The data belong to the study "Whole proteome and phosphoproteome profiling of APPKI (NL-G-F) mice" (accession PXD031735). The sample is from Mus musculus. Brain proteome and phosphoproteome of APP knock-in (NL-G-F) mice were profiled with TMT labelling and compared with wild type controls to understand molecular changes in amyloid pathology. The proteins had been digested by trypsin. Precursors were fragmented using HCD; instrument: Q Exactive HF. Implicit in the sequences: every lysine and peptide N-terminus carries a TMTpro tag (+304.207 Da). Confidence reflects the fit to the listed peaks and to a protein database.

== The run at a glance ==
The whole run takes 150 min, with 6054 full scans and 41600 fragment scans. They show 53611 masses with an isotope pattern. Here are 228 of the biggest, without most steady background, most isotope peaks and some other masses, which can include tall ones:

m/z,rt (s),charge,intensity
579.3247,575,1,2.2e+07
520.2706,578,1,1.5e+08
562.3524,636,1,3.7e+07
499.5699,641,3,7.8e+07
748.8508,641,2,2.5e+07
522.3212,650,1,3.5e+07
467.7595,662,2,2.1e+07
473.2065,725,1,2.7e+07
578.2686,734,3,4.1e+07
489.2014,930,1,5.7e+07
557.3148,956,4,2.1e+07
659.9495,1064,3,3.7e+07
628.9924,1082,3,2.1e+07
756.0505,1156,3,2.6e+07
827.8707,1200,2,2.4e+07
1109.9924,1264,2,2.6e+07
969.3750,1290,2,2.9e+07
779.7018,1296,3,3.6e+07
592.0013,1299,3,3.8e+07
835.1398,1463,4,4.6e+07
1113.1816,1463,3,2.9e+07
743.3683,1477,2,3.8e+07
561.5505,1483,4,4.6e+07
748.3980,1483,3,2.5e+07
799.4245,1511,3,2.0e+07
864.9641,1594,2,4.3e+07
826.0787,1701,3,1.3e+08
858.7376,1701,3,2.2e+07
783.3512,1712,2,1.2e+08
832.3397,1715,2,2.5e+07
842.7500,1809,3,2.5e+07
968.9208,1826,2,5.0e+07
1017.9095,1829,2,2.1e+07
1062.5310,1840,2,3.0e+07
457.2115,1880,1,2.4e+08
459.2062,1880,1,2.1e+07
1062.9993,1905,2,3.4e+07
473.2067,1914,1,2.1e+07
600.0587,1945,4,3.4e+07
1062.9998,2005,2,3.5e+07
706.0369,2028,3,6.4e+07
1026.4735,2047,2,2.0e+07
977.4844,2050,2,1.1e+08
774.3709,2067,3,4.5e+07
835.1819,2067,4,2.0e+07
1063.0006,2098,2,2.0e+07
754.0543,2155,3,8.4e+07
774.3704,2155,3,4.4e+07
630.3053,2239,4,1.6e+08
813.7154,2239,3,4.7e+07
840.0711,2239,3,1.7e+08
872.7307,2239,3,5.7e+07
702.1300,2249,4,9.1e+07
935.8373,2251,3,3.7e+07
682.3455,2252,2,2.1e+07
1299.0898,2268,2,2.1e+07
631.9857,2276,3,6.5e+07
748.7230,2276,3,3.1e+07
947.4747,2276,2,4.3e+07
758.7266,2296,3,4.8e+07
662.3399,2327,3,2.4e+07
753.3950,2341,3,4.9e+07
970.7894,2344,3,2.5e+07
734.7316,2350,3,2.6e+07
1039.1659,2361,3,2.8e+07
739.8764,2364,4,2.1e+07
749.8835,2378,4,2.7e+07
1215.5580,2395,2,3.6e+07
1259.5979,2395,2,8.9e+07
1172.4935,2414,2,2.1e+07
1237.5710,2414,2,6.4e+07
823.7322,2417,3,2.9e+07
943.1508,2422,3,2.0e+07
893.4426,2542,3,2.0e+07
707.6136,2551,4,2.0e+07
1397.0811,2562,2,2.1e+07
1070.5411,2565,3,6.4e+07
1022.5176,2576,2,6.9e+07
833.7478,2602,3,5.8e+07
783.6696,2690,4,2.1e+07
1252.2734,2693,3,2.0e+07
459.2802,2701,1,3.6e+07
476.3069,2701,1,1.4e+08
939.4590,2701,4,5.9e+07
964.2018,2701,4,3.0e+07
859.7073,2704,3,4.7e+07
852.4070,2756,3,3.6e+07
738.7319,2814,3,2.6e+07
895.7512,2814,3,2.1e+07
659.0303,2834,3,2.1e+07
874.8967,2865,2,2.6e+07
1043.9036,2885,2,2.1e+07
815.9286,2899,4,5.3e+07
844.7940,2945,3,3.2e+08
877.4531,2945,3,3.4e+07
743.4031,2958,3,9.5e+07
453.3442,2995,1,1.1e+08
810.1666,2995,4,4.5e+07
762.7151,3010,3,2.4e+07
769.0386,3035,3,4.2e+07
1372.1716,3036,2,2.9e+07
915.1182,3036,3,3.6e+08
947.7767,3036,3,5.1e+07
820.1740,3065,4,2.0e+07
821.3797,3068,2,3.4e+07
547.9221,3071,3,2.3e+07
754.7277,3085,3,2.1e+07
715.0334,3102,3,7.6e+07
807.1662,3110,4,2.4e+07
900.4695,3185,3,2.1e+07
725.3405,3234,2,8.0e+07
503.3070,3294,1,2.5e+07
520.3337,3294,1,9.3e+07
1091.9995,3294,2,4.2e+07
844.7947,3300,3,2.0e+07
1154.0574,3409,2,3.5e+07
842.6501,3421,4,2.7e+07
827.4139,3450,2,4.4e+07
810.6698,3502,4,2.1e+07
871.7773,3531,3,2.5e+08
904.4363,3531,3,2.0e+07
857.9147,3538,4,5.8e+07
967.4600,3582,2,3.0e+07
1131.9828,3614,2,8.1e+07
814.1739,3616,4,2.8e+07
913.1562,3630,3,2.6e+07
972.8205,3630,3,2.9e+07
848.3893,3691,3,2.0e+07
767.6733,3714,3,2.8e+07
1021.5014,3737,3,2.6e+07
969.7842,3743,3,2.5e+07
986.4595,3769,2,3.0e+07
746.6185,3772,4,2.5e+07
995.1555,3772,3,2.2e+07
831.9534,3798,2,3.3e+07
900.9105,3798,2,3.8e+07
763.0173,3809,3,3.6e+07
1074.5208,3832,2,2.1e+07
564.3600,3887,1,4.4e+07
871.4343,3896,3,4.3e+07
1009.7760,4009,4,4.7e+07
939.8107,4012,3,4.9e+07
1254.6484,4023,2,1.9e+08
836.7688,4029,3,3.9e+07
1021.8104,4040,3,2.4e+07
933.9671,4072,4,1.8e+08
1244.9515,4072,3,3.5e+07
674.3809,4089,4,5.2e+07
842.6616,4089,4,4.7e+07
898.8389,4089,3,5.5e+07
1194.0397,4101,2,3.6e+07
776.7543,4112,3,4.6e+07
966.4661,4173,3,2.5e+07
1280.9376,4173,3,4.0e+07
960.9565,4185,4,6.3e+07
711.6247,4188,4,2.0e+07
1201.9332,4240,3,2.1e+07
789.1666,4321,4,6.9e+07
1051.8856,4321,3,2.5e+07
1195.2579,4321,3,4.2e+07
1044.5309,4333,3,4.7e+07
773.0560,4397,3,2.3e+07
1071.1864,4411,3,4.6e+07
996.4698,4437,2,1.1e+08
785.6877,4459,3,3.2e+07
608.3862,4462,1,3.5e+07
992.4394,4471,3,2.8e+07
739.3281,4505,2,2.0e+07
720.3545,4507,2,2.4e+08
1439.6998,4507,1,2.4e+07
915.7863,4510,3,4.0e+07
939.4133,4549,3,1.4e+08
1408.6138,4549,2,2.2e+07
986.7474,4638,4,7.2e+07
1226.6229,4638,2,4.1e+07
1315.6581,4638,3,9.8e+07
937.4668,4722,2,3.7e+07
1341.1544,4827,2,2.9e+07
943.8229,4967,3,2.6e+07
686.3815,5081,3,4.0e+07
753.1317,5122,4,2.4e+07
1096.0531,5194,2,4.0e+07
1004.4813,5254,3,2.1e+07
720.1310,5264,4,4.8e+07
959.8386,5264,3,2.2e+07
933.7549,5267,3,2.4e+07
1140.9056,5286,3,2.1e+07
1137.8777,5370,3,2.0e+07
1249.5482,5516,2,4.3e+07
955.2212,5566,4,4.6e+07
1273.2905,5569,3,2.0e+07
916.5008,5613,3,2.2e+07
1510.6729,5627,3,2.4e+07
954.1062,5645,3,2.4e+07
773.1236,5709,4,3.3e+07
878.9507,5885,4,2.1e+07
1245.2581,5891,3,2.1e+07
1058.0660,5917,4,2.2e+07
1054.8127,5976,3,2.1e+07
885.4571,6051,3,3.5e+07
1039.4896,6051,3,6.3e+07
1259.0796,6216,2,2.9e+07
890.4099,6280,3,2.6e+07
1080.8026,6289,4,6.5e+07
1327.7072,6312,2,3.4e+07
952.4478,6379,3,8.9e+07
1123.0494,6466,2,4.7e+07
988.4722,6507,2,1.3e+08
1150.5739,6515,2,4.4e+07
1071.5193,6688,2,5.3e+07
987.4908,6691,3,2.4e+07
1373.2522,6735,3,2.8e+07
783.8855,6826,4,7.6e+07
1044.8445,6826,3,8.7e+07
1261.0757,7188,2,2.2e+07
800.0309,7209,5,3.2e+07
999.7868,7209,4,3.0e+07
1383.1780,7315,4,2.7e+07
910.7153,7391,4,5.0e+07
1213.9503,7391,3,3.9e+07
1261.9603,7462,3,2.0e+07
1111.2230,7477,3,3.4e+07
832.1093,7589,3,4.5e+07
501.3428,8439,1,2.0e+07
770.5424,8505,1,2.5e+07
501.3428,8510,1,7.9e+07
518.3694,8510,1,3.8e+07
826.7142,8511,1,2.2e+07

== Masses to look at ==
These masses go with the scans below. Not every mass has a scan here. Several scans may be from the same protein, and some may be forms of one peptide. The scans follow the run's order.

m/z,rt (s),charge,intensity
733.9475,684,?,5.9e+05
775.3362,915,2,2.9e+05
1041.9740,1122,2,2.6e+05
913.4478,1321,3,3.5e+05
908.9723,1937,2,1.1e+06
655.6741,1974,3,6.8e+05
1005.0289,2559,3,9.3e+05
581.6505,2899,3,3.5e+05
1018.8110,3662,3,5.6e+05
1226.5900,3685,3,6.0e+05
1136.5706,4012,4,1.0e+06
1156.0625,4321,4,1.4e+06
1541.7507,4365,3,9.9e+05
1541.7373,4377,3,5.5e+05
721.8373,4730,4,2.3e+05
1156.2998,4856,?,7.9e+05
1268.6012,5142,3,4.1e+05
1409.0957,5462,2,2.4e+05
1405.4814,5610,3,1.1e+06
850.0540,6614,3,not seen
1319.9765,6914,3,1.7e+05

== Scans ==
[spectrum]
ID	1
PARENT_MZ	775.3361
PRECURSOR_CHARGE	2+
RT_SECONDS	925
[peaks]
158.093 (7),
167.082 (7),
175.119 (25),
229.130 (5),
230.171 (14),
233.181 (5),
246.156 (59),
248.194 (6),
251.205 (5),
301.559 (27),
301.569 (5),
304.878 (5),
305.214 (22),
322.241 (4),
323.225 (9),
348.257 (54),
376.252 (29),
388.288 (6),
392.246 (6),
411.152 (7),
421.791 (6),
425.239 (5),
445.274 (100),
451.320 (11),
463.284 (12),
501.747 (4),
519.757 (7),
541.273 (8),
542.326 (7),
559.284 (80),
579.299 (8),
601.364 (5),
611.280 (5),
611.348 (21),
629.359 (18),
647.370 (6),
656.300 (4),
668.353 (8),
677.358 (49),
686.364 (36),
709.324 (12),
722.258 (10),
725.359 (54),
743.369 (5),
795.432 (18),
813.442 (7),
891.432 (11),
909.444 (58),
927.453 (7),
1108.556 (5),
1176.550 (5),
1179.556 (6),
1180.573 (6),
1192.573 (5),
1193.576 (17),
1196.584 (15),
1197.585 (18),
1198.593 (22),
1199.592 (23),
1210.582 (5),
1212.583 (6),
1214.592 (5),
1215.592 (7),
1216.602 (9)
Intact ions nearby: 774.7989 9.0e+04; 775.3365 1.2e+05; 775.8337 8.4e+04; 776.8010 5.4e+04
Assignments:
- 175.119: y1
- 246.156: y2
- 559.284: y5
- 376.252: b1
- 158.093: y1-NH3
- 229.130: y2-NH3
- 541.273: y5-H2O
- 725.359: y7-H3PO4
- 909.444: y9-H3PO4
- 445.274: b2-H3PO4
- 542.326: b3-H3PO4
- 629.359: b4-H3PO4
- 709.324: b4-H2O
- 348.257: a1
- 305.214: cleaved tag
Sequences that fit:
* AS(+79.97)PSPS(+79.97)PSEAR, fairly high
* AS(+79.97)PSPSPS(+79.97)EAR, very low
* AS(+79.97)PS(+79.97)PSPSEAR, very low
Protein: Proline-rich transmembrane protein 2 (Prrt2, E9PUL5)

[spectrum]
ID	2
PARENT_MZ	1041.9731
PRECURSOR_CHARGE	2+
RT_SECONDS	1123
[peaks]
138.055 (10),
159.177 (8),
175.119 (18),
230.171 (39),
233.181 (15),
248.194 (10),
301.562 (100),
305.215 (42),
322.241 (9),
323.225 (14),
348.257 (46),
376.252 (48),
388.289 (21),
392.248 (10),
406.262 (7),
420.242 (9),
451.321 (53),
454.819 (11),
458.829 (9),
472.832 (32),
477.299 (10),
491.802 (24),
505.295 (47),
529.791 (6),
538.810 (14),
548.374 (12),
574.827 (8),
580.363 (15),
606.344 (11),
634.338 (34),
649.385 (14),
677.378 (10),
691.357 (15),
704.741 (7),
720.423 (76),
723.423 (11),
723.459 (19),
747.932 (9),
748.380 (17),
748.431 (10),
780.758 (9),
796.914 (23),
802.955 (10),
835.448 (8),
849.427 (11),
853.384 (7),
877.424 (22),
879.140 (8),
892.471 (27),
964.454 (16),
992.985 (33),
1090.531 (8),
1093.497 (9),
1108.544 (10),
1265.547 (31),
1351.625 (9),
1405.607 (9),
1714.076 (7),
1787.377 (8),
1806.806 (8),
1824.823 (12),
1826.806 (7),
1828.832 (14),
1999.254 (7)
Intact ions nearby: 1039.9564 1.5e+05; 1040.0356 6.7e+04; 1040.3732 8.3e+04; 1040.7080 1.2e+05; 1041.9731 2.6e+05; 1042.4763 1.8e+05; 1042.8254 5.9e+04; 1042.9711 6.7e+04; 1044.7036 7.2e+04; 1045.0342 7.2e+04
Assignments:
- 451.321: y1
- 580.363: y2
- 376.252: b1
- 505.295: b2
- 634.338: b3
- 691.357: b4
- 748.380: b5
- 877.424: b6
- 964.454: b7
- 1093.497: b8
- 1265.547: b10
- 649.385: y3-H3PO4
- 720.423: y4-H3PO4
- 835.448: y5-H3PO4
- 892.471: y6-H3PO4
- 1108.544: y8-H3PO4
- 1351.625: y11-H3PO4
- 1405.607: b12-H3PO4
- 348.257: a1
- 477.299: a2
- 606.344: a3
- 849.427: a6
- 992.985: parent-H3PO4 2+
- 305.215: cleaved tag
Sequences that fit:
* AEEGGESEGDAS(+79.97)EK, high
Protein: 17S U2 SnRNP complex component HTATSF1 (Htatsf1, Q8BGC0)

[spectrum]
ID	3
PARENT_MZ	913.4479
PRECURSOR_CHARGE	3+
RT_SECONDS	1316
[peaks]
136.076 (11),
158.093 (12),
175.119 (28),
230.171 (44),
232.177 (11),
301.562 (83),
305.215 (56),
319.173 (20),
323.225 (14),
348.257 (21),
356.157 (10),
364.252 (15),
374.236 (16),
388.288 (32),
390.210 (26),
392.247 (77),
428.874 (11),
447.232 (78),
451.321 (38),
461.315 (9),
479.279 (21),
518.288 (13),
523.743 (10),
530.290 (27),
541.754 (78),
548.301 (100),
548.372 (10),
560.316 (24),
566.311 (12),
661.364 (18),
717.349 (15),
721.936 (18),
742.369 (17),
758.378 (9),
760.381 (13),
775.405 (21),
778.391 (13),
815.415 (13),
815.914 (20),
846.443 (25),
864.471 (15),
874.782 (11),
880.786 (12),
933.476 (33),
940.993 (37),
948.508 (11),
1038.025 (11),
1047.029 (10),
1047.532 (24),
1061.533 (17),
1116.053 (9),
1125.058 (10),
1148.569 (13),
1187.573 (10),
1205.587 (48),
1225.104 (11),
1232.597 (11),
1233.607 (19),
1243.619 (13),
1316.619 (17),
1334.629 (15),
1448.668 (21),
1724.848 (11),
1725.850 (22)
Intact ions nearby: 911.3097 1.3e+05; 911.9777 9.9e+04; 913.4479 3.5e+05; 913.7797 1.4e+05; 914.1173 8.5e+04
Assignments:
- 175.119: y1
- 319.173: y3
- 390.210: y4
- 447.232: y5
- 560.316: y6
- 661.364: y7
- 775.405: y8
- 846.443: y9
- 933.476: y10
- 1061.533: y11
- 1148.569: y12
- 1205.587: y13
- 1334.629: y14
- 1448.668: y15
- 940.993: y16 2+
- 1047.029: y18 2+
- 392.247: b1
- 479.279: b2
- 158.093: y1-NH3
- 758.378: y8-NH3
- 1187.573: y13-H2O
- 1316.619: y14-H2O
- 1038.025: y18-H2O 2+
- 1125.058: y20-H3PO4 2+
- 548.301: b3-H3PO4
- 760.381: b5-H3PO4
- 364.252: a1
- 880.786: parent-H3PO4 3+
- 305.215: cleaved tag
- 1047.532: y18 2+ isotope
Sequences that fit:
* SSS(+79.97)PDKNEGSQSANTIGAGSR, high
Protein: CLIP associating protein 2 (Clasp2, Q08EB5)

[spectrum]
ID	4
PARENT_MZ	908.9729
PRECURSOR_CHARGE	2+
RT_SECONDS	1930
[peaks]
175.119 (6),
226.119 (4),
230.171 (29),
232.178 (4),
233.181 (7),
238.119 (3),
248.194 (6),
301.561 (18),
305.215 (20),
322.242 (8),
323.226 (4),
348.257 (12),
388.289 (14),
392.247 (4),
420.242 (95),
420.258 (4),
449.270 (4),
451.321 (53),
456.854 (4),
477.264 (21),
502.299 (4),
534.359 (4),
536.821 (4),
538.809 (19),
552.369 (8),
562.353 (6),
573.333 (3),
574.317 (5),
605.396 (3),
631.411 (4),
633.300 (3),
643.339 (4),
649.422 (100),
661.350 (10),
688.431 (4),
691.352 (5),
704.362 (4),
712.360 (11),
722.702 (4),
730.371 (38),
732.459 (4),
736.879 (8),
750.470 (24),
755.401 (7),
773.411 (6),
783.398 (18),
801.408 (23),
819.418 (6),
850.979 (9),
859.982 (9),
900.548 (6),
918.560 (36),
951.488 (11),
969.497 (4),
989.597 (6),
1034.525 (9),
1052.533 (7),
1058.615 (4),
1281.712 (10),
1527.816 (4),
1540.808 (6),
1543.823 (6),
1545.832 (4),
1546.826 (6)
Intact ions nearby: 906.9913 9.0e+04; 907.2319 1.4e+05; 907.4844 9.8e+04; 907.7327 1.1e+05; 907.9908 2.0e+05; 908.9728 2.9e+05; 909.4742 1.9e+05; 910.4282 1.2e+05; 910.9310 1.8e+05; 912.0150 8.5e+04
Assignments:
- 451.321: y1
- 552.369: y2
- 649.422: y3
- 750.470: y4
- 918.560: y6
- 989.597: y7
- 420.242: b1
- 477.264: b2
- 574.317: b3
- 661.350: b4
- 534.359: y2-H2O
- 631.411: y3-H2O
- 732.459: y4-H2O
- 900.548: y6-H2O
- 1058.615: y8-H3PO4
- 573.333: y9-H3PO4 2+
- 643.339: b4-H2O
- 730.371: b5-H3PO4
- 801.408: b6-H3PO4
- 969.497: b8-H3PO4
- 392.247: a1
- 449.270: a2
- 859.982: parent-H3PO4 2+
- 305.215: cleaved tag
Sequences that fit:
* DGPSS(+79.97)APATPTK, high
Protein: Deubiquitinating protein VCPIP1 (Vcpip1, Q8CDG3)

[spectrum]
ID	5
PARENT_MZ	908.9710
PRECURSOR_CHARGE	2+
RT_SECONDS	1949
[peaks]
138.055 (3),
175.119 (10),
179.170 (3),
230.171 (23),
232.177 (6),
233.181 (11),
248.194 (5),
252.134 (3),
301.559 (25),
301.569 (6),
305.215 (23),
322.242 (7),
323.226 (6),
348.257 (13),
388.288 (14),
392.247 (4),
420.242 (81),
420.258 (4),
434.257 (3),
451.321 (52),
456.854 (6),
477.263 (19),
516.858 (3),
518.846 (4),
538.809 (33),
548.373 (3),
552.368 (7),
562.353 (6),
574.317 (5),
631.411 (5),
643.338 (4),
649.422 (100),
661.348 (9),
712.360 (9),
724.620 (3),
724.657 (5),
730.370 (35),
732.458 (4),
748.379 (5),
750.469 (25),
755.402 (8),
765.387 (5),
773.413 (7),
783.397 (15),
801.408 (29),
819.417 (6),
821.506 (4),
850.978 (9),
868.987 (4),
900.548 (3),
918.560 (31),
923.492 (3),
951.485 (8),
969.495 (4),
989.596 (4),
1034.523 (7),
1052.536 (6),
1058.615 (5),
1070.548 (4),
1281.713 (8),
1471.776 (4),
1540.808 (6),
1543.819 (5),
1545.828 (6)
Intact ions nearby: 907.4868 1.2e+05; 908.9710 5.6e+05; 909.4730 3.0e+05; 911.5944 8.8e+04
The same precursor as scan 4 and at about the same time. Shared peaks include scan 4's b3, b4, y1, y2, y3, y4, y6 and y7.
Assignments:
- 451.321: y1
- 552.368: y2
- 649.422: y3
- 750.469: y4
- 821.506: y5
- 918.560: y6
- 989.596: y7
- 420.242: b1
- 477.263: b2
- 574.317: b3
- 661.348: b4
- 631.411: y3-H2O
- 732.458: y4-H2O
- 900.548: y6-H2O
- 1058.615: y8-H3PO4
- 643.338: b4-H2O
- 730.370: b5-H3PO4
- 801.408: b6-H3PO4
- 969.495: b8-H3PO4
- 1070.548: b9-H3PO4
- 392.247: a1
- 305.215: cleaved tag
Sequences that fit:
* DGPSS(+79.97)APATPTK, high
Protein: Deubiquitinating protein VCPIP1 (Vcpip1, Q8CDG3)

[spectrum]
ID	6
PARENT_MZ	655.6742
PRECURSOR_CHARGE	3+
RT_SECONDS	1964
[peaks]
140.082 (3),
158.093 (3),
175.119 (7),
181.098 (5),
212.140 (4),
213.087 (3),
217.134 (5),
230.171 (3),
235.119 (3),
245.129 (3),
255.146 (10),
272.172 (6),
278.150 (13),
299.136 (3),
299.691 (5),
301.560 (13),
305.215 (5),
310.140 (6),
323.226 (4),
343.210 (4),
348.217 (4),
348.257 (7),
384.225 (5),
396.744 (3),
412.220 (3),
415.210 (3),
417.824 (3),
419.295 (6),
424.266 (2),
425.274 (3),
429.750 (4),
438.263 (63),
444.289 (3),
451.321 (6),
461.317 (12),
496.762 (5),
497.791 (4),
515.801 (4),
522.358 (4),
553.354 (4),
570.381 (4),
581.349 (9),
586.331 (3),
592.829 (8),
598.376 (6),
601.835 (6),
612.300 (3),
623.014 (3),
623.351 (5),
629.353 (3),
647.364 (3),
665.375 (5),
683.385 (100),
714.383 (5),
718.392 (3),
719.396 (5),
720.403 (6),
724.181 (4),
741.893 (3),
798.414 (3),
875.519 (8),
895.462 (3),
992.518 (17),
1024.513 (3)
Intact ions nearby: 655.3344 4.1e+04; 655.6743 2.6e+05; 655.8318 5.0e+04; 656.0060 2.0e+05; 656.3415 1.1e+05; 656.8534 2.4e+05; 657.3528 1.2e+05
Assignments:
- 175.119: y1
- 272.172: y2
- 586.331: y6
- 683.385: y7
- 798.414: y8
- 895.462: y9
- 992.518: y10
- 496.762: y10 2+
- 461.317: b1
- 598.376: b2
- 299.691: b2 2+
- 348.217: b3 2+
- 396.744: b4 2+
- 158.093: y1-NH3
- 255.146: y2-NH3
- 424.266: y4-H2O
- 665.375: y7-H2O
- 581.349: b2-NH3
- 875.519: b5-H3PO4
- 438.263: b5-H3PO4 2+
- 592.829: b8-H3PO4 2+
- 741.893: b12-H3PO4 2+
- 570.381: a2
- 623.014: parent-H3PO4 3+
- 213.087: int. PD
- 235.119: int. HP
- 299.136: int. PSGG
- 310.140: int. PPD
- 412.220: int. PSGGL
- 305.215: cleaved tag
- 623.351: parent-H3PO4 3+ isotope
Sequences that fit:
* RHPPT(+79.97)PPDPSGGLPR, high
Protein: Gamma-aminobutyric acid type B receptor subunit 1 (Gabbr1, Q9WV18)

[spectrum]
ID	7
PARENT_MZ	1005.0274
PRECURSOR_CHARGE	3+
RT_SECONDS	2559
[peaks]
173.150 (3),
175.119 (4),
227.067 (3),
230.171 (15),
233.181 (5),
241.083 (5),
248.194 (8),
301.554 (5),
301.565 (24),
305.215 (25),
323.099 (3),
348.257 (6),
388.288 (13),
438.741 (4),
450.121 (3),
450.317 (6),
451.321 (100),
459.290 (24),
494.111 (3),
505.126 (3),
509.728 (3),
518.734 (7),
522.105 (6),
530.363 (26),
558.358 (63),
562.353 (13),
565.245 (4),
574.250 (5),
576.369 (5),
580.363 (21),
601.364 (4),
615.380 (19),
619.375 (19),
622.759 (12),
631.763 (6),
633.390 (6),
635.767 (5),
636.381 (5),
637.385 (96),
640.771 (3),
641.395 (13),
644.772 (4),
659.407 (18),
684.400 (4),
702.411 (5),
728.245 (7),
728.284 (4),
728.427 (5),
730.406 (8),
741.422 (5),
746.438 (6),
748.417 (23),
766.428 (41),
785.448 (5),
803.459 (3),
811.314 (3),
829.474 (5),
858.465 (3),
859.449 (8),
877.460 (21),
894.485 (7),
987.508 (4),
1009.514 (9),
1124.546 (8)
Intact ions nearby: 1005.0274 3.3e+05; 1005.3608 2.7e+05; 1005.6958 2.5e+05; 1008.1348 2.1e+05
Assignments: no assignments
Sequences that fit: not identified

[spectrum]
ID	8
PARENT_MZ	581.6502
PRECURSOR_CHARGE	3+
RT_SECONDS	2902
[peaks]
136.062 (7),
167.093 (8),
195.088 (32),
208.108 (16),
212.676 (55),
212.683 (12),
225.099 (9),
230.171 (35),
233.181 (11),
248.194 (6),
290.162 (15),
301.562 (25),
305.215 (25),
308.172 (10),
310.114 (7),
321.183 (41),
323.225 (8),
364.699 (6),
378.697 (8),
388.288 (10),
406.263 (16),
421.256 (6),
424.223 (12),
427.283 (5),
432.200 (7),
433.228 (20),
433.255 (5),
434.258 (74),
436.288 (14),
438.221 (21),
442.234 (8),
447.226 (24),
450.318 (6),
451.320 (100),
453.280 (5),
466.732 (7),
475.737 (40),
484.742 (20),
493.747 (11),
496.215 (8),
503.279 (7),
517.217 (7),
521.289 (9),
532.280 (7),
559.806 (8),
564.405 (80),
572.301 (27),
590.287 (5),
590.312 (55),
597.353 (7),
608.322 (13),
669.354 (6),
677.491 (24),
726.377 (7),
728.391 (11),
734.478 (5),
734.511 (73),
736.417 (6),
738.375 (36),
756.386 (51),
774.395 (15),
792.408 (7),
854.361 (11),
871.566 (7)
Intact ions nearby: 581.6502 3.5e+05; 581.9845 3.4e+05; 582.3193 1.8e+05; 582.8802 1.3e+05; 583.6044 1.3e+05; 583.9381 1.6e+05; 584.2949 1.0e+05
Assignments:
- 451.320: y1
- 564.405: y2
- 677.491: y3
- 734.511: y4
- 871.566: y5
- 436.288: y5 2+
- 434.258: b1
- 521.289: b2
- 503.279: b2-H2O
- 590.312: b3-H3PO4
- 774.395: b5-H3PO4
- 854.361: b5-H2O
- 496.215: b6-H2O 2+
- 484.742: b7-H3PO4 2+
- 406.263: a1
- 167.093: int. HG-CO
- 195.088: int. HG
- 225.099: int. SH
- 308.172: int. HGL
- 421.256: int. HGLL
- 305.215: cleaved tag
Sequences that fit:
* ESS(+79.97)PSHGLLK, low
* ESSPS(+79.97)HGLLK, low
Protein: Deubiquitinating protein VCPIP1 (Vcpip1, Q8CDG3)

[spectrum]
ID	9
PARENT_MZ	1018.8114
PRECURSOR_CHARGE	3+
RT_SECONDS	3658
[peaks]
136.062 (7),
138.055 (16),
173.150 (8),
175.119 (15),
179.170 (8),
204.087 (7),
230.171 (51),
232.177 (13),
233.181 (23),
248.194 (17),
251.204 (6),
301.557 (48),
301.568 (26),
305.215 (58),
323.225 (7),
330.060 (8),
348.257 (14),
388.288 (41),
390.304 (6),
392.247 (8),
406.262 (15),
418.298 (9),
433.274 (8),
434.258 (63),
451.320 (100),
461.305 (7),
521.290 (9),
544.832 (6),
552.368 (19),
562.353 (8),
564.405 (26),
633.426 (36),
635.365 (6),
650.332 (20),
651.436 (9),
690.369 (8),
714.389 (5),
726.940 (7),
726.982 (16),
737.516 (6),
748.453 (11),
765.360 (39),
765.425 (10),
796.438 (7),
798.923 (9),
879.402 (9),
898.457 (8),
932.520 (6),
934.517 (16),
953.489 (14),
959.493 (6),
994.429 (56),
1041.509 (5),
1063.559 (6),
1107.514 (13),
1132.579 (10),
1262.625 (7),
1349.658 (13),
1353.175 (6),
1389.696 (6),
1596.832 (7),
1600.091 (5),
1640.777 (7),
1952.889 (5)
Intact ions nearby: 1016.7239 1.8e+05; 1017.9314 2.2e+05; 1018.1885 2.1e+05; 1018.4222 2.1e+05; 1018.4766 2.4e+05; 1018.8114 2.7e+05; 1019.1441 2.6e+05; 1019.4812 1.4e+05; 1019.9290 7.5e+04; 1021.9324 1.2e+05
Assignments:
- 451.320: y1
- 564.405: y2
- 434.258: b1
- 521.290: b2
- 650.332: b3
- 765.360: b4
- 879.402: b5
- 994.429: b6
- 1107.514: b7
- 1596.832: b9
- 798.923: b9 2+
- 633.426: y3-H3PO4
- 748.453: y4-H3PO4
- 934.517: y6-H3PO4
- 1063.559: y7-H3PO4
- 406.262: a1
- 562.353: int. KE
- 305.215: cleaved tag
Sequences that fit:
* ESEDNDLGKES(+79.97)EGEDS(+79.97)LK picked at isotope +1, high
Protein: 17S U2 SnRNP complex component HTATSF1 (Htatsf1, Q8BGC0)

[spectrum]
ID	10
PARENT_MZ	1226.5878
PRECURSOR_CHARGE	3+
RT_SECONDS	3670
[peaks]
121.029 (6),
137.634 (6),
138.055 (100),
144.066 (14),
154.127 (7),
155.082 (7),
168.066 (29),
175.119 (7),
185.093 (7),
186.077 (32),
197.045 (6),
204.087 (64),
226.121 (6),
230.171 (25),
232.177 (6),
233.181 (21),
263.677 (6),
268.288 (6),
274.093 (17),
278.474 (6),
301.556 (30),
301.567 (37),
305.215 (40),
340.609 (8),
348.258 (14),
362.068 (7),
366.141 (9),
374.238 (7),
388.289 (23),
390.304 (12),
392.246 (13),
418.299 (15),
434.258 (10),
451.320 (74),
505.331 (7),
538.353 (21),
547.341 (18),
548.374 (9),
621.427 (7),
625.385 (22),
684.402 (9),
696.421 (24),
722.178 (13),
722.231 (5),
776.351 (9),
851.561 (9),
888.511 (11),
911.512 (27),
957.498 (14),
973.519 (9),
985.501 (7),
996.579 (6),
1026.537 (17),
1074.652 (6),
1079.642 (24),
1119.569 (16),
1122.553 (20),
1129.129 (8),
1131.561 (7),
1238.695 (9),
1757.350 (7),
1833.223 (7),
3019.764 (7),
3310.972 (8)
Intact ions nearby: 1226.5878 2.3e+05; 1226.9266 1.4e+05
Assignments:
- 451.320: y1
- 538.353: y2
- 625.385: y3
- 696.421: y4
- 911.512: y6
- 1026.537: y7
- 1238.695: y9
- 418.299: b1
- 547.341: b2
- 684.402: b3
- 390.304: a1
- 305.215: cleaved tag
Sequences that fit:
* LEHS(+79.97)KES(+79.97)QESADQSDVIDSQASSK, very low
* LEHS(+79.97)KESQES(+79.97)ADQSDVIDSQASSK, very low
* LEHSKES(+79.97)QES(+79.97)ADQSDVIDSQASSK, very low
* LEHSKESQES(+79.97)ADQS(+79.97)DVIDSQASSK, very low
Protein: Osteopontin (Spp1, P10923), if the peptide is right

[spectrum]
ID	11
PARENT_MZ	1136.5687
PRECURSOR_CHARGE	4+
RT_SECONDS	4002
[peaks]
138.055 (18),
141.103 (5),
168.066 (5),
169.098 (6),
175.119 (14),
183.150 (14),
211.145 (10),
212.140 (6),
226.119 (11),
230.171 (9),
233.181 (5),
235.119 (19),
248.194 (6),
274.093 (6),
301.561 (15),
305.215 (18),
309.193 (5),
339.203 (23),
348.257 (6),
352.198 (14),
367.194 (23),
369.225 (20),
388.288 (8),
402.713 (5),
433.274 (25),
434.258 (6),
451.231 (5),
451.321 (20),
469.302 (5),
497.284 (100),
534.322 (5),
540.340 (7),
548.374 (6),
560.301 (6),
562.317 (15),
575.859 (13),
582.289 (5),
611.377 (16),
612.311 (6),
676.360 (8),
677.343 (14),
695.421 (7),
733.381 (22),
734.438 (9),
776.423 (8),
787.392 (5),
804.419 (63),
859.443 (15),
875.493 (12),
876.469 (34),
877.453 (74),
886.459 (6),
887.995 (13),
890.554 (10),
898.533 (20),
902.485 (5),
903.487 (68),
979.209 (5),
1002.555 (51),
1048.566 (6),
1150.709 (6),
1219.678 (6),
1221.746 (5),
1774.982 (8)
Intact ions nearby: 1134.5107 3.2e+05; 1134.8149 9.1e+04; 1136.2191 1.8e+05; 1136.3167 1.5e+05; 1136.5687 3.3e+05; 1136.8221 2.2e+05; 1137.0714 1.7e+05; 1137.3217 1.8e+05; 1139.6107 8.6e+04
Assignments:
- 175.119: y1
- 369.225: y3
- 497.284: y5
- 612.311: y6
- 877.453: y9
- 433.274: b1
- 562.317: b2
- 676.360: b3
- 733.381: b4
- 804.419: b5
- 903.487: b6
- 1002.555: b7
- 352.198: y3-NH3
- 1774.982: y15-H3PO4
- 887.995: y15-H3PO4 2+
- 1048.566: y18-H3PO4 2+
- 787.392: b5-NH3
- 886.459: b6-NH3
- 534.322: a2
- 776.423: a5
- 875.493: a6
- 141.103: int. PA-CO
- 169.098: int. PA
- 183.150: int. PL-CO
- 211.145: int. PL
- 226.119: int. PQ
- 235.119: int. PH
- 339.203: int. PLQ
- 582.289: int. PLQAGD
- 305.215: cleaved tag
Sequences that fit:
* QENGAVVPLQAGDGEEGPAPQPHSPPSTKT(+79.97)PPAN(+0.98)GAPPR picked at isotope +1, fairly high
Protein: Proline-rich transmembrane protein 2 (Prrt2, E9PUL5)

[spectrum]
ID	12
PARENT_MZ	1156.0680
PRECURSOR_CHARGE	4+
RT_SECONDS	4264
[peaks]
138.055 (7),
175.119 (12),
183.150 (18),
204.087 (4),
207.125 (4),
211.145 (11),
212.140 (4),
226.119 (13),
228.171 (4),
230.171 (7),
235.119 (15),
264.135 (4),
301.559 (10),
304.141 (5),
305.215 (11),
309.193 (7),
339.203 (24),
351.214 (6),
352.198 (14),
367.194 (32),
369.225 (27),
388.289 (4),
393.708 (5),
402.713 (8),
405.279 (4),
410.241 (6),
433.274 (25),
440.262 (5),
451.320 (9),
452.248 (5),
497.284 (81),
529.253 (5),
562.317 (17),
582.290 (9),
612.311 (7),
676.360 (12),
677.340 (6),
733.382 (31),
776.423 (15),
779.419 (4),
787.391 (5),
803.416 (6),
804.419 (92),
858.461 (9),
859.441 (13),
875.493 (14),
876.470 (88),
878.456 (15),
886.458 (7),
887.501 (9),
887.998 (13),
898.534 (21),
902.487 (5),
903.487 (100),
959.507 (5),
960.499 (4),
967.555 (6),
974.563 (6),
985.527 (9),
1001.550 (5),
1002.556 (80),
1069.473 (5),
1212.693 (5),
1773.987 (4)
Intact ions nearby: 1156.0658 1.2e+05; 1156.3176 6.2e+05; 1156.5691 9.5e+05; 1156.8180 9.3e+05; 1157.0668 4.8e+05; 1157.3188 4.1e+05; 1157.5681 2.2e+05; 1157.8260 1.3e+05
Assignments:
- 175.119: y1
- 369.225: y3
- 440.262: y4
- 497.284: y5
- 779.419: y8
- 876.470: y9
- 433.274: b1
- 562.317: b2
- 676.360: b3
- 733.382: b4
- 804.419: b5
- 903.487: b6
- 1002.556: b7
- 1212.693: b9
- 351.214: y3-H2O
- 352.198: y3-NH3
- 859.441: y9-NH3
- 959.507: y10-H3PO4
- 1773.987: y15-H3PO4
- 887.501: y15-H3PO4 2+
- 787.391: b5-NH3
- 886.458: b6-NH3
- 985.527: b7-NH3
- 405.279: a1
- 776.423: a5
- 875.493: a6
- 974.563: a7
- 183.150: int. PL-CO
- 207.125: int. PH-CO
- 211.145: int. PL
- 226.119: int. PQ
- 235.119: int. PH
- 339.203: int. PLQ
- 410.241: int. PLQA
- 582.290: int. PLQAGD
- 305.215: cleaved tag
- 887.998: y15-H3PO4 2+ isotope
Sequences that fit:
* QENGAVVPLQAGDGEEGPAPQPHS(+79.97)PPSTKT(+79.97)PPANGAPPR, low
* QENGAVVPLQAGDGEEGPAPQPHS(+79.97)PPS(+79.97)TKTPPANGAPPR, very low
* QENGAVVPLQAGDGEEGPAPQPHS(+79.97)PPST(+79.97)KTPPANGAPPR, very low
Protein: Proline-rich transmembrane protein 2 (Prrt2, E9PUL5)

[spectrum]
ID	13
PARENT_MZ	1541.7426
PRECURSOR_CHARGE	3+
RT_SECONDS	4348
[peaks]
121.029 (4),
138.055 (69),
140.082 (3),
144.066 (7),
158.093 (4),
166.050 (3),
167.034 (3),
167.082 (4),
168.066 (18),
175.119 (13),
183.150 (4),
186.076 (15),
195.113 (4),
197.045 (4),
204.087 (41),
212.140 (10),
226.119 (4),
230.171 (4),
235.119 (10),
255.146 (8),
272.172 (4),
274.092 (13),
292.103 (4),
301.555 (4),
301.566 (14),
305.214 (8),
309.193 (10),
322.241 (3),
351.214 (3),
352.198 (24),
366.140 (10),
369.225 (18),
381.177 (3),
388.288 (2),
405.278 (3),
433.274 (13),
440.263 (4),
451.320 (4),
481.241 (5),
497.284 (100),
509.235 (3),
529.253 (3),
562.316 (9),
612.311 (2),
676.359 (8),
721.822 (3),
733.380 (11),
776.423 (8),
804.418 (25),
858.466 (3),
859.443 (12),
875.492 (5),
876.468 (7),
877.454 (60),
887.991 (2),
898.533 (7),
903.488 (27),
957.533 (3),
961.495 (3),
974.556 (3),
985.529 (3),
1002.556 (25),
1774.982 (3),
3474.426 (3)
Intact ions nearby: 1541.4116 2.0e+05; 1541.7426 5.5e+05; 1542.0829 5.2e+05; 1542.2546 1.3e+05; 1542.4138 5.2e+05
Assignments:
- 175.119: y1
- 272.172: y2
- 369.225: y3
- 440.263: y4
- 497.284: y5
- 612.311: y6
- 877.454: y9
- 433.274: b1
- 562.316: b2
- 676.359: b3
- 733.380: b4
- 804.418: b5
- 903.488: b6
- 1002.556: b7
- 158.093: y1-NH3
- 255.146: y2-NH3
- 351.214: y3-H2O
- 352.198: y3-NH3
- 1774.982: y15-H3PO4
- 887.991: y15-H3PO4 2+
- 985.529: b7-NH3
- 405.278: a1
- 776.423: a5
- 875.492: a6
- 974.556: a7
- 195.113: int. PP
- 226.119: int. PQ
- 235.119: int. PH
- 381.177: int. PPAN(+0.98)
- 509.235: int. PPAN(+0.98)GA
- 305.214: cleaved tag
Sequences that fit:
* QENGAVVPLQAGDGEEGPAPQPHS(+79.97)PPSTKT(+79.97)PPAN(+0.98)GAPPR picked at isotope +1, fairly high
Protein: Proline-rich transmembrane protein 2 (Prrt2, E9PUL5)

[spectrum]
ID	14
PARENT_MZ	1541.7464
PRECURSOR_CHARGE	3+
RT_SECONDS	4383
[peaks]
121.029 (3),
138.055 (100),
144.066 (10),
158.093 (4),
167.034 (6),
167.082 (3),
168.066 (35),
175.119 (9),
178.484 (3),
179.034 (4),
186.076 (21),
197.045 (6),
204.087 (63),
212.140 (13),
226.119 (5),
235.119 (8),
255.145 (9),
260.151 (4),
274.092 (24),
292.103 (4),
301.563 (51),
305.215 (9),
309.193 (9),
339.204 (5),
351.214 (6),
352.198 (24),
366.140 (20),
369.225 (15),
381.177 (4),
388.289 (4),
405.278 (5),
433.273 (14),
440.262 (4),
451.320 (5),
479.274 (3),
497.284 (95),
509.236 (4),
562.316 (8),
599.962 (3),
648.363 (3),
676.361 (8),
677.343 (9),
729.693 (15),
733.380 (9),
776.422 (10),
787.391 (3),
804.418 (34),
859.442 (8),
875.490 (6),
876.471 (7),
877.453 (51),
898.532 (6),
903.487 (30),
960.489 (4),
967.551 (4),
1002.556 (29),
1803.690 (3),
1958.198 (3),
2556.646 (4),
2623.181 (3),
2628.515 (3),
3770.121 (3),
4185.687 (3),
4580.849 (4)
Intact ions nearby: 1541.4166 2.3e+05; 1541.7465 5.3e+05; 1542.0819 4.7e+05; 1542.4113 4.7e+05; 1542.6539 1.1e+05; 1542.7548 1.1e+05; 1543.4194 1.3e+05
Assignments:
- 175.119: y1
- 369.225: y3
- 440.262: y4
- 497.284: y5
- 877.453: y9
- 433.273: b1
- 562.316: b2
- 676.361: b3
- 733.380: b4
- 804.418: b5
- 903.487: b6
- 1002.556: b7
- 158.093: y1-NH3
- 255.145: y2-NH3
- 351.214: y3-H2O
- 352.198: y3-NH3
- 960.489: y10-H2O
- 787.391: b5-NH3
- 405.278: a1
- 648.363: a3
- 776.422: a5
- 875.490: a6
- 226.119: int. PQ
- 235.119: int. PH
- 339.204: int. PLQ
- 381.177: int. PPAN(+0.98)
- 509.236: int. PPAN(+0.98)GA
- 305.215: cleaved tag
Sequences that fit:
* QENGAVVPLQAGDGEEGPAPQPHS(+79.97)PPS(+79.97)TKTPPAN(+0.98)GAPPR picked at isotope +1, fairly high
Protein: Proline-rich transmembrane protein 2 (Prrt2, E9PUL5)

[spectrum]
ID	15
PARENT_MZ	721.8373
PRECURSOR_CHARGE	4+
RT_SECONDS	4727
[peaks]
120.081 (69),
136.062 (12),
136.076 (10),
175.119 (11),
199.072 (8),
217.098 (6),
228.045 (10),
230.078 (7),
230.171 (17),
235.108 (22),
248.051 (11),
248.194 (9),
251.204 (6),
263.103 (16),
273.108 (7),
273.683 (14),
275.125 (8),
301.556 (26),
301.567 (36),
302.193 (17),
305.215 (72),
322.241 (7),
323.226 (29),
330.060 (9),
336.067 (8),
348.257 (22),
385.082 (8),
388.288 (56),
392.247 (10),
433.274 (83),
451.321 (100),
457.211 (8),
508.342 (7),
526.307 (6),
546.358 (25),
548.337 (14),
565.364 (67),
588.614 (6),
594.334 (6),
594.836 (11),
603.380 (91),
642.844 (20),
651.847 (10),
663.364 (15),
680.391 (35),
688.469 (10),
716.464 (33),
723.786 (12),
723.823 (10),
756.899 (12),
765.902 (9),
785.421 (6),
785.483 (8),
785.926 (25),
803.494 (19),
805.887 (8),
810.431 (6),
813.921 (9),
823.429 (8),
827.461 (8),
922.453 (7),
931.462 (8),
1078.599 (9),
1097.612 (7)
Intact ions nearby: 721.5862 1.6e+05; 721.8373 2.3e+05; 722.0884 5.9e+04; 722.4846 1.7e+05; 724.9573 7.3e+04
Assignments:
- 451.321: y1
- 565.364: y2
- 680.391: y3
- 827.461: y4
- 433.274: b1
- 546.358: b2
- 603.380: b3
- 716.464: b4
- 803.494: b5
- 548.337: y2-NH3
- 663.364: y3-NH3
- 810.431: y4-NH3
- 785.483: b5-H2O
- 688.469: a4
- 230.078: int. DN
- 235.108: int. DF-CO
- 263.103: int. DF
- 275.125: int. HH
- 120.081: imm. F
- 305.215: cleaved tag
Sequences that fit:
* QLGLSS(+79.97)S(+79.97)HHSLDNTDFDNK picked at isotope +1, very low
* QLGLSSS(+79.97)HHS(+79.97)LDNTDFDNK picked at isotope +1, very low
* QLGLSS(+79.97)SHHS(+79.97)LDNTDFDNK picked at isotope +1, very low
* QLGLSSSHHS(+79.97)LDNT(+79.97)DFDNK picked at isotope +1, very low
Protein: Protein unc-79 homolog (Unc79, Q0KK59)

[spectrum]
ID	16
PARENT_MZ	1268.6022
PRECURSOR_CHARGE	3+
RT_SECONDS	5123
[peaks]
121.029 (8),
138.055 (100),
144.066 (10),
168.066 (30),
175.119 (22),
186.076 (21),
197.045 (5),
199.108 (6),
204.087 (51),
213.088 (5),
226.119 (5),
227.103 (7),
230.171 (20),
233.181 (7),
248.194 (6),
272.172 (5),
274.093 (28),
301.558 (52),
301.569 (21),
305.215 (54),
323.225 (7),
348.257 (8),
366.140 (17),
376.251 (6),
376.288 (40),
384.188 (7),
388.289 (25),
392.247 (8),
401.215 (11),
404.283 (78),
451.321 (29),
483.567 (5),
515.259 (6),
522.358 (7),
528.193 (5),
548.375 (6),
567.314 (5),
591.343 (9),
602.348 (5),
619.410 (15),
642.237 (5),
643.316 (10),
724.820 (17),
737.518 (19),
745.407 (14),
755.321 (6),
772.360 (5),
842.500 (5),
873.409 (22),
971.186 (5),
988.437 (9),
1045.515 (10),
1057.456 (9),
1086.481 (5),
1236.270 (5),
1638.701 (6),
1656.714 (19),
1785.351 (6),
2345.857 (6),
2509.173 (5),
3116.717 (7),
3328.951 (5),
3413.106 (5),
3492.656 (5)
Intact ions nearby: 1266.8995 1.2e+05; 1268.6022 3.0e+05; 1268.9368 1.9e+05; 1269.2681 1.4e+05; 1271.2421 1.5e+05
Assignments:
- 175.119: y1
- 401.215: y3
- 515.259: y4
- 643.316: y5
- 772.360: y6
- 873.409: y7
- 988.437: y8
- 404.283: b1
- 745.407: b4
- 1045.515: b7
- 384.188: y3-NH3
- 1057.456: y9-H3PO4
- 1656.714: y15-H3PO4
- 376.288: a1
- 528.193: int. PEDGE
- 642.237: int. PEDGEN
- 305.215: cleaved tag
Sequences that fit:
* VPEDGENLIESEKPNTSAES(+79.97)DTEQNPER picked at isotope +1, medium
* VPEDGENLIESEKPNTS(+79.97)AESDTEQNPER picked at isotope +1, very low
Protein: Protein unc-79 homolog (Unc79, Q0KK59)

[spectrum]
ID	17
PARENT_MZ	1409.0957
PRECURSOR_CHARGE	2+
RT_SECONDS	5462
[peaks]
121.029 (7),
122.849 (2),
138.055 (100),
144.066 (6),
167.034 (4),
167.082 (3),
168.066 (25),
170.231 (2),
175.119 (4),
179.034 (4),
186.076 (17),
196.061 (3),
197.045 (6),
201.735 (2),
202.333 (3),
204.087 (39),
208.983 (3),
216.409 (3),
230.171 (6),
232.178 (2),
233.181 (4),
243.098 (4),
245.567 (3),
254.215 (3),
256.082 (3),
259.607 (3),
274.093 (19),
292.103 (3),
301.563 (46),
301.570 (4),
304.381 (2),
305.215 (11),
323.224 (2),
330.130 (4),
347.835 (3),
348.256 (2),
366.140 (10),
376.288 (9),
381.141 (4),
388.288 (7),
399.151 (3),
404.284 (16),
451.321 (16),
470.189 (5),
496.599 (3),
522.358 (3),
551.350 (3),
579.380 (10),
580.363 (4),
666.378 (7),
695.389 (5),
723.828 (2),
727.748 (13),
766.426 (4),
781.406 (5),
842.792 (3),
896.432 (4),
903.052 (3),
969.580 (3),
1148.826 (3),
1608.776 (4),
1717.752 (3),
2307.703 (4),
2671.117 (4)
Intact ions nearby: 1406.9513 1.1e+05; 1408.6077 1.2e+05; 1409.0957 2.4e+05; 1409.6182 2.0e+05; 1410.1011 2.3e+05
Assignments:
- 451.321: y1
- 580.363: y2
- 695.389: y3
- 766.426: y4
- 404.284: b1
- 551.350: b2
- 666.378: b3
- 781.406: b4
- 896.432: b5
- 376.288: a1
- 305.215: cleaved tag
Sequences that fit:
* VFDDDS(+79.97)DDIEEEEEADEK, fairly high
Protein: 17S U2 SnRNP complex component HTATSF1 (Htatsf1, Q8BGC0)

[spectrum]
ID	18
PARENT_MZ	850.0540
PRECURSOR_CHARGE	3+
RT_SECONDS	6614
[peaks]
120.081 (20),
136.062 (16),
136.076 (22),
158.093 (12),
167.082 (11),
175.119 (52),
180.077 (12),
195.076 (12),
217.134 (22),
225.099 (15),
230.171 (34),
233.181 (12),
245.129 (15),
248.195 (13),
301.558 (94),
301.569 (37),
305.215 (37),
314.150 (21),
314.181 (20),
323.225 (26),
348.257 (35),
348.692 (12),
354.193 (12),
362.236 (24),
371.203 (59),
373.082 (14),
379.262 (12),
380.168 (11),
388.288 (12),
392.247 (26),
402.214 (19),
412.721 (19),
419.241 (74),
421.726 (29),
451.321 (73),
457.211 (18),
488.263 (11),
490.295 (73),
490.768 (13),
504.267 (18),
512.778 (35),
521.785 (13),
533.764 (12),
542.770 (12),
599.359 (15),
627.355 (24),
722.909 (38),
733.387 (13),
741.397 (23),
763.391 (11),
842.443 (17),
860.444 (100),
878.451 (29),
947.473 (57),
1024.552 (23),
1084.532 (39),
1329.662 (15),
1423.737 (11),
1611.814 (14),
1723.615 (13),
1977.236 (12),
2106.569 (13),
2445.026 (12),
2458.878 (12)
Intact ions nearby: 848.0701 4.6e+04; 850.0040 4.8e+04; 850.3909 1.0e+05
Assignments:
- 175.119: y1
- 419.241: y3
- 362.236: b1
- 490.295: b2
- 627.355: b3
- 314.181: b3 2+
- 741.397: b4
- 371.203: b4 2+
- 842.443: b5
- 421.726: b5 2+
- 158.093: y1-NH3
- 402.214: y3-NH3
- 488.263: y4-H3PO4
- 763.391: y6-H3PO4
- 860.444: y7-H3PO4
- 947.473: y8-H3PO4
- 1084.532: y9-H3PO4
- 542.770: y9-H3PO4 2+
- 412.721: b5-H2O 2+
- 1024.552: b7-H3PO4
- 512.778: b7-H3PO4 2+
- 599.359: a3
- 217.134: int. PF-CO
- 225.099: int. HS
- 245.129: int. PF
- 380.168: int. QHN
- 120.081: imm. F
- 305.215: cleaved tag
Sequences that fit:
* GQHNTLS(+79.97)PFHSPFQS(+79.97)PFR, fairly high
* GQHNTLS(+79.97)PFHS(+79.97)PFQSPFR, very low
Protein: Protein unc-79 homolog (Unc79, Q0KK59)

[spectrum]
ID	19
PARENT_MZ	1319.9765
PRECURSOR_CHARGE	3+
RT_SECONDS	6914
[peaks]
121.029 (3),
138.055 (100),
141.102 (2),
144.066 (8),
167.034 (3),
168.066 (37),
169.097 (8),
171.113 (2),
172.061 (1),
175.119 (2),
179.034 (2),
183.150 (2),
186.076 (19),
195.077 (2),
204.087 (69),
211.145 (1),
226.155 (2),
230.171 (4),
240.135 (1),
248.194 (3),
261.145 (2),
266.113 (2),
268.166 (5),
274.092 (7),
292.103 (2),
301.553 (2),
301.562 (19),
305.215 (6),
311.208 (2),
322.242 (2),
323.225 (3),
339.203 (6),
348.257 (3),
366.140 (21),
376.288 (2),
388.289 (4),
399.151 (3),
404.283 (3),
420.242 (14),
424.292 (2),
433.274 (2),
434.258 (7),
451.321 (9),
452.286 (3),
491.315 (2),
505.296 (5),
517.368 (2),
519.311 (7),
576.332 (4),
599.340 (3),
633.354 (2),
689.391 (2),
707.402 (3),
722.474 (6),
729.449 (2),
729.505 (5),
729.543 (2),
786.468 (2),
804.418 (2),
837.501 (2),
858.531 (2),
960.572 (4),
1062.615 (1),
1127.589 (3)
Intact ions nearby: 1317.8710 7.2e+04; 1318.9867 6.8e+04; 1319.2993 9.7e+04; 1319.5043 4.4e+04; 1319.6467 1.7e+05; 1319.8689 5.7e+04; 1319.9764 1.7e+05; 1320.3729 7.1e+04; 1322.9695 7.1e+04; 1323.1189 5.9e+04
Assignments: no assignments
Sequences that fit: unknown

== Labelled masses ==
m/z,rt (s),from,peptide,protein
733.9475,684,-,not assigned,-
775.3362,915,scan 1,AS(+79.97)PSPS(+79.97)PSEAR (site uncertain),Prrt2
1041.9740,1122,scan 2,AEEGGESEGDAS(+79.97)EK,Htatsf1
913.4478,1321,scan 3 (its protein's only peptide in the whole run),SSS(+79.97)PDKNEGSQSANTIGAGSR,Clasp2 (rests on one peptide)
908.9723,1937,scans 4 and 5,DGPSS(+79.97)APATPTK,Vcpip1
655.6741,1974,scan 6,RHPPT(+79.97)PPDPSGGLPR,Gabbr1
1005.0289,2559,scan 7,not assigned,-
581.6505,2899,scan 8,ESS(+79.97)PSHGLLK (site uncertain),Vcpip1
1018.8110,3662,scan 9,ESEDNDLGKES(+79.97)EGEDS(+79.97)LK picked at isotope +1,Htatsf1
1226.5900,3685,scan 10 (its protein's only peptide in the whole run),LEHS(+79.97)KES(+79.97)QESADQSDVIDSQASSK (only a guess),"Spp1, if the peptide is right (rests on one peptide)"
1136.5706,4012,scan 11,QENGAVVPLQAGDGEEGPAPQPHSPPSTKT(+79.97)PPAN(+0.98)GAPPR picked at isotope +1,Prrt2
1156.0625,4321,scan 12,QENGAVVPLQAGDGEEGPAPQPHS(+79.97)PPSTKT(+79.97)PPANGAPPR (site uncertain),Prrt2
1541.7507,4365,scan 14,QENGAVVPLQAGDGEEGPAPQPHS(+79.97)PPS(+79.97)TKTPPAN(+0.98)GAPPR picked at isotope +1,Prrt2
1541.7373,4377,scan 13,QENGAVVPLQAGDGEEGPAPQPHS(+79.97)PPSTKT(+79.97)PPAN(+0.98)GAPPR picked at isotope +1,Prrt2
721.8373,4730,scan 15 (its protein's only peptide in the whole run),QLGLSS(+79.97)S(+79.97)HHSLDNTDFDNK picked at isotope +1 (site uncertain),Unc79 (rests on one peptide)
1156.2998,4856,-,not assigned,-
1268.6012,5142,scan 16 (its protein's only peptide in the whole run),VPEDGENLIESEKPNTSAES(+79.97)DTEQNPER picked at isotope +1 (site uncertain),Unc79 (rests on one peptide)
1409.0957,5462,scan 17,VFDDDS(+79.97)DDIEEEEEADEK,Htatsf1
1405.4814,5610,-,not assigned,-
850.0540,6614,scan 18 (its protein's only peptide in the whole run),GQHNTLS(+79.97)PFHSPFQS(+79.97)PFR (site uncertain),Unc79 (rests on one peptide)
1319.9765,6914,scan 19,not assigned,-

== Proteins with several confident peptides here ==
- Scans 1, 11, 12, 13 and 14: 2 peptides of Proline-rich transmembrane protein 2 (Prrt2, E9PUL5). These scans cover residues 97-107 and 185-223 of its 346 residues.
- Scans 2, 9 and 17: 3 peptides of 17S U2 SnRNP complex component HTATSF1 (Htatsf1, Q8BGC0). These scans cover residues 435-448, 518-535 and 640-657 of its 757 residues.
- Scans 4, 5 and 8: 2 peptides of Deubiquitinating protein VCPIP1 (Vcpip1, Q8CDG3). These scans cover residues 752-763 and 995-1004 of its 1220 residues.
- Scans 15, 16 and 18: 3 peptides of Protein unc-79 homolog (Unc79, Q0KK59). These scans cover residues 472-490, 748-765 and 1790-1817 of its 2596 residues.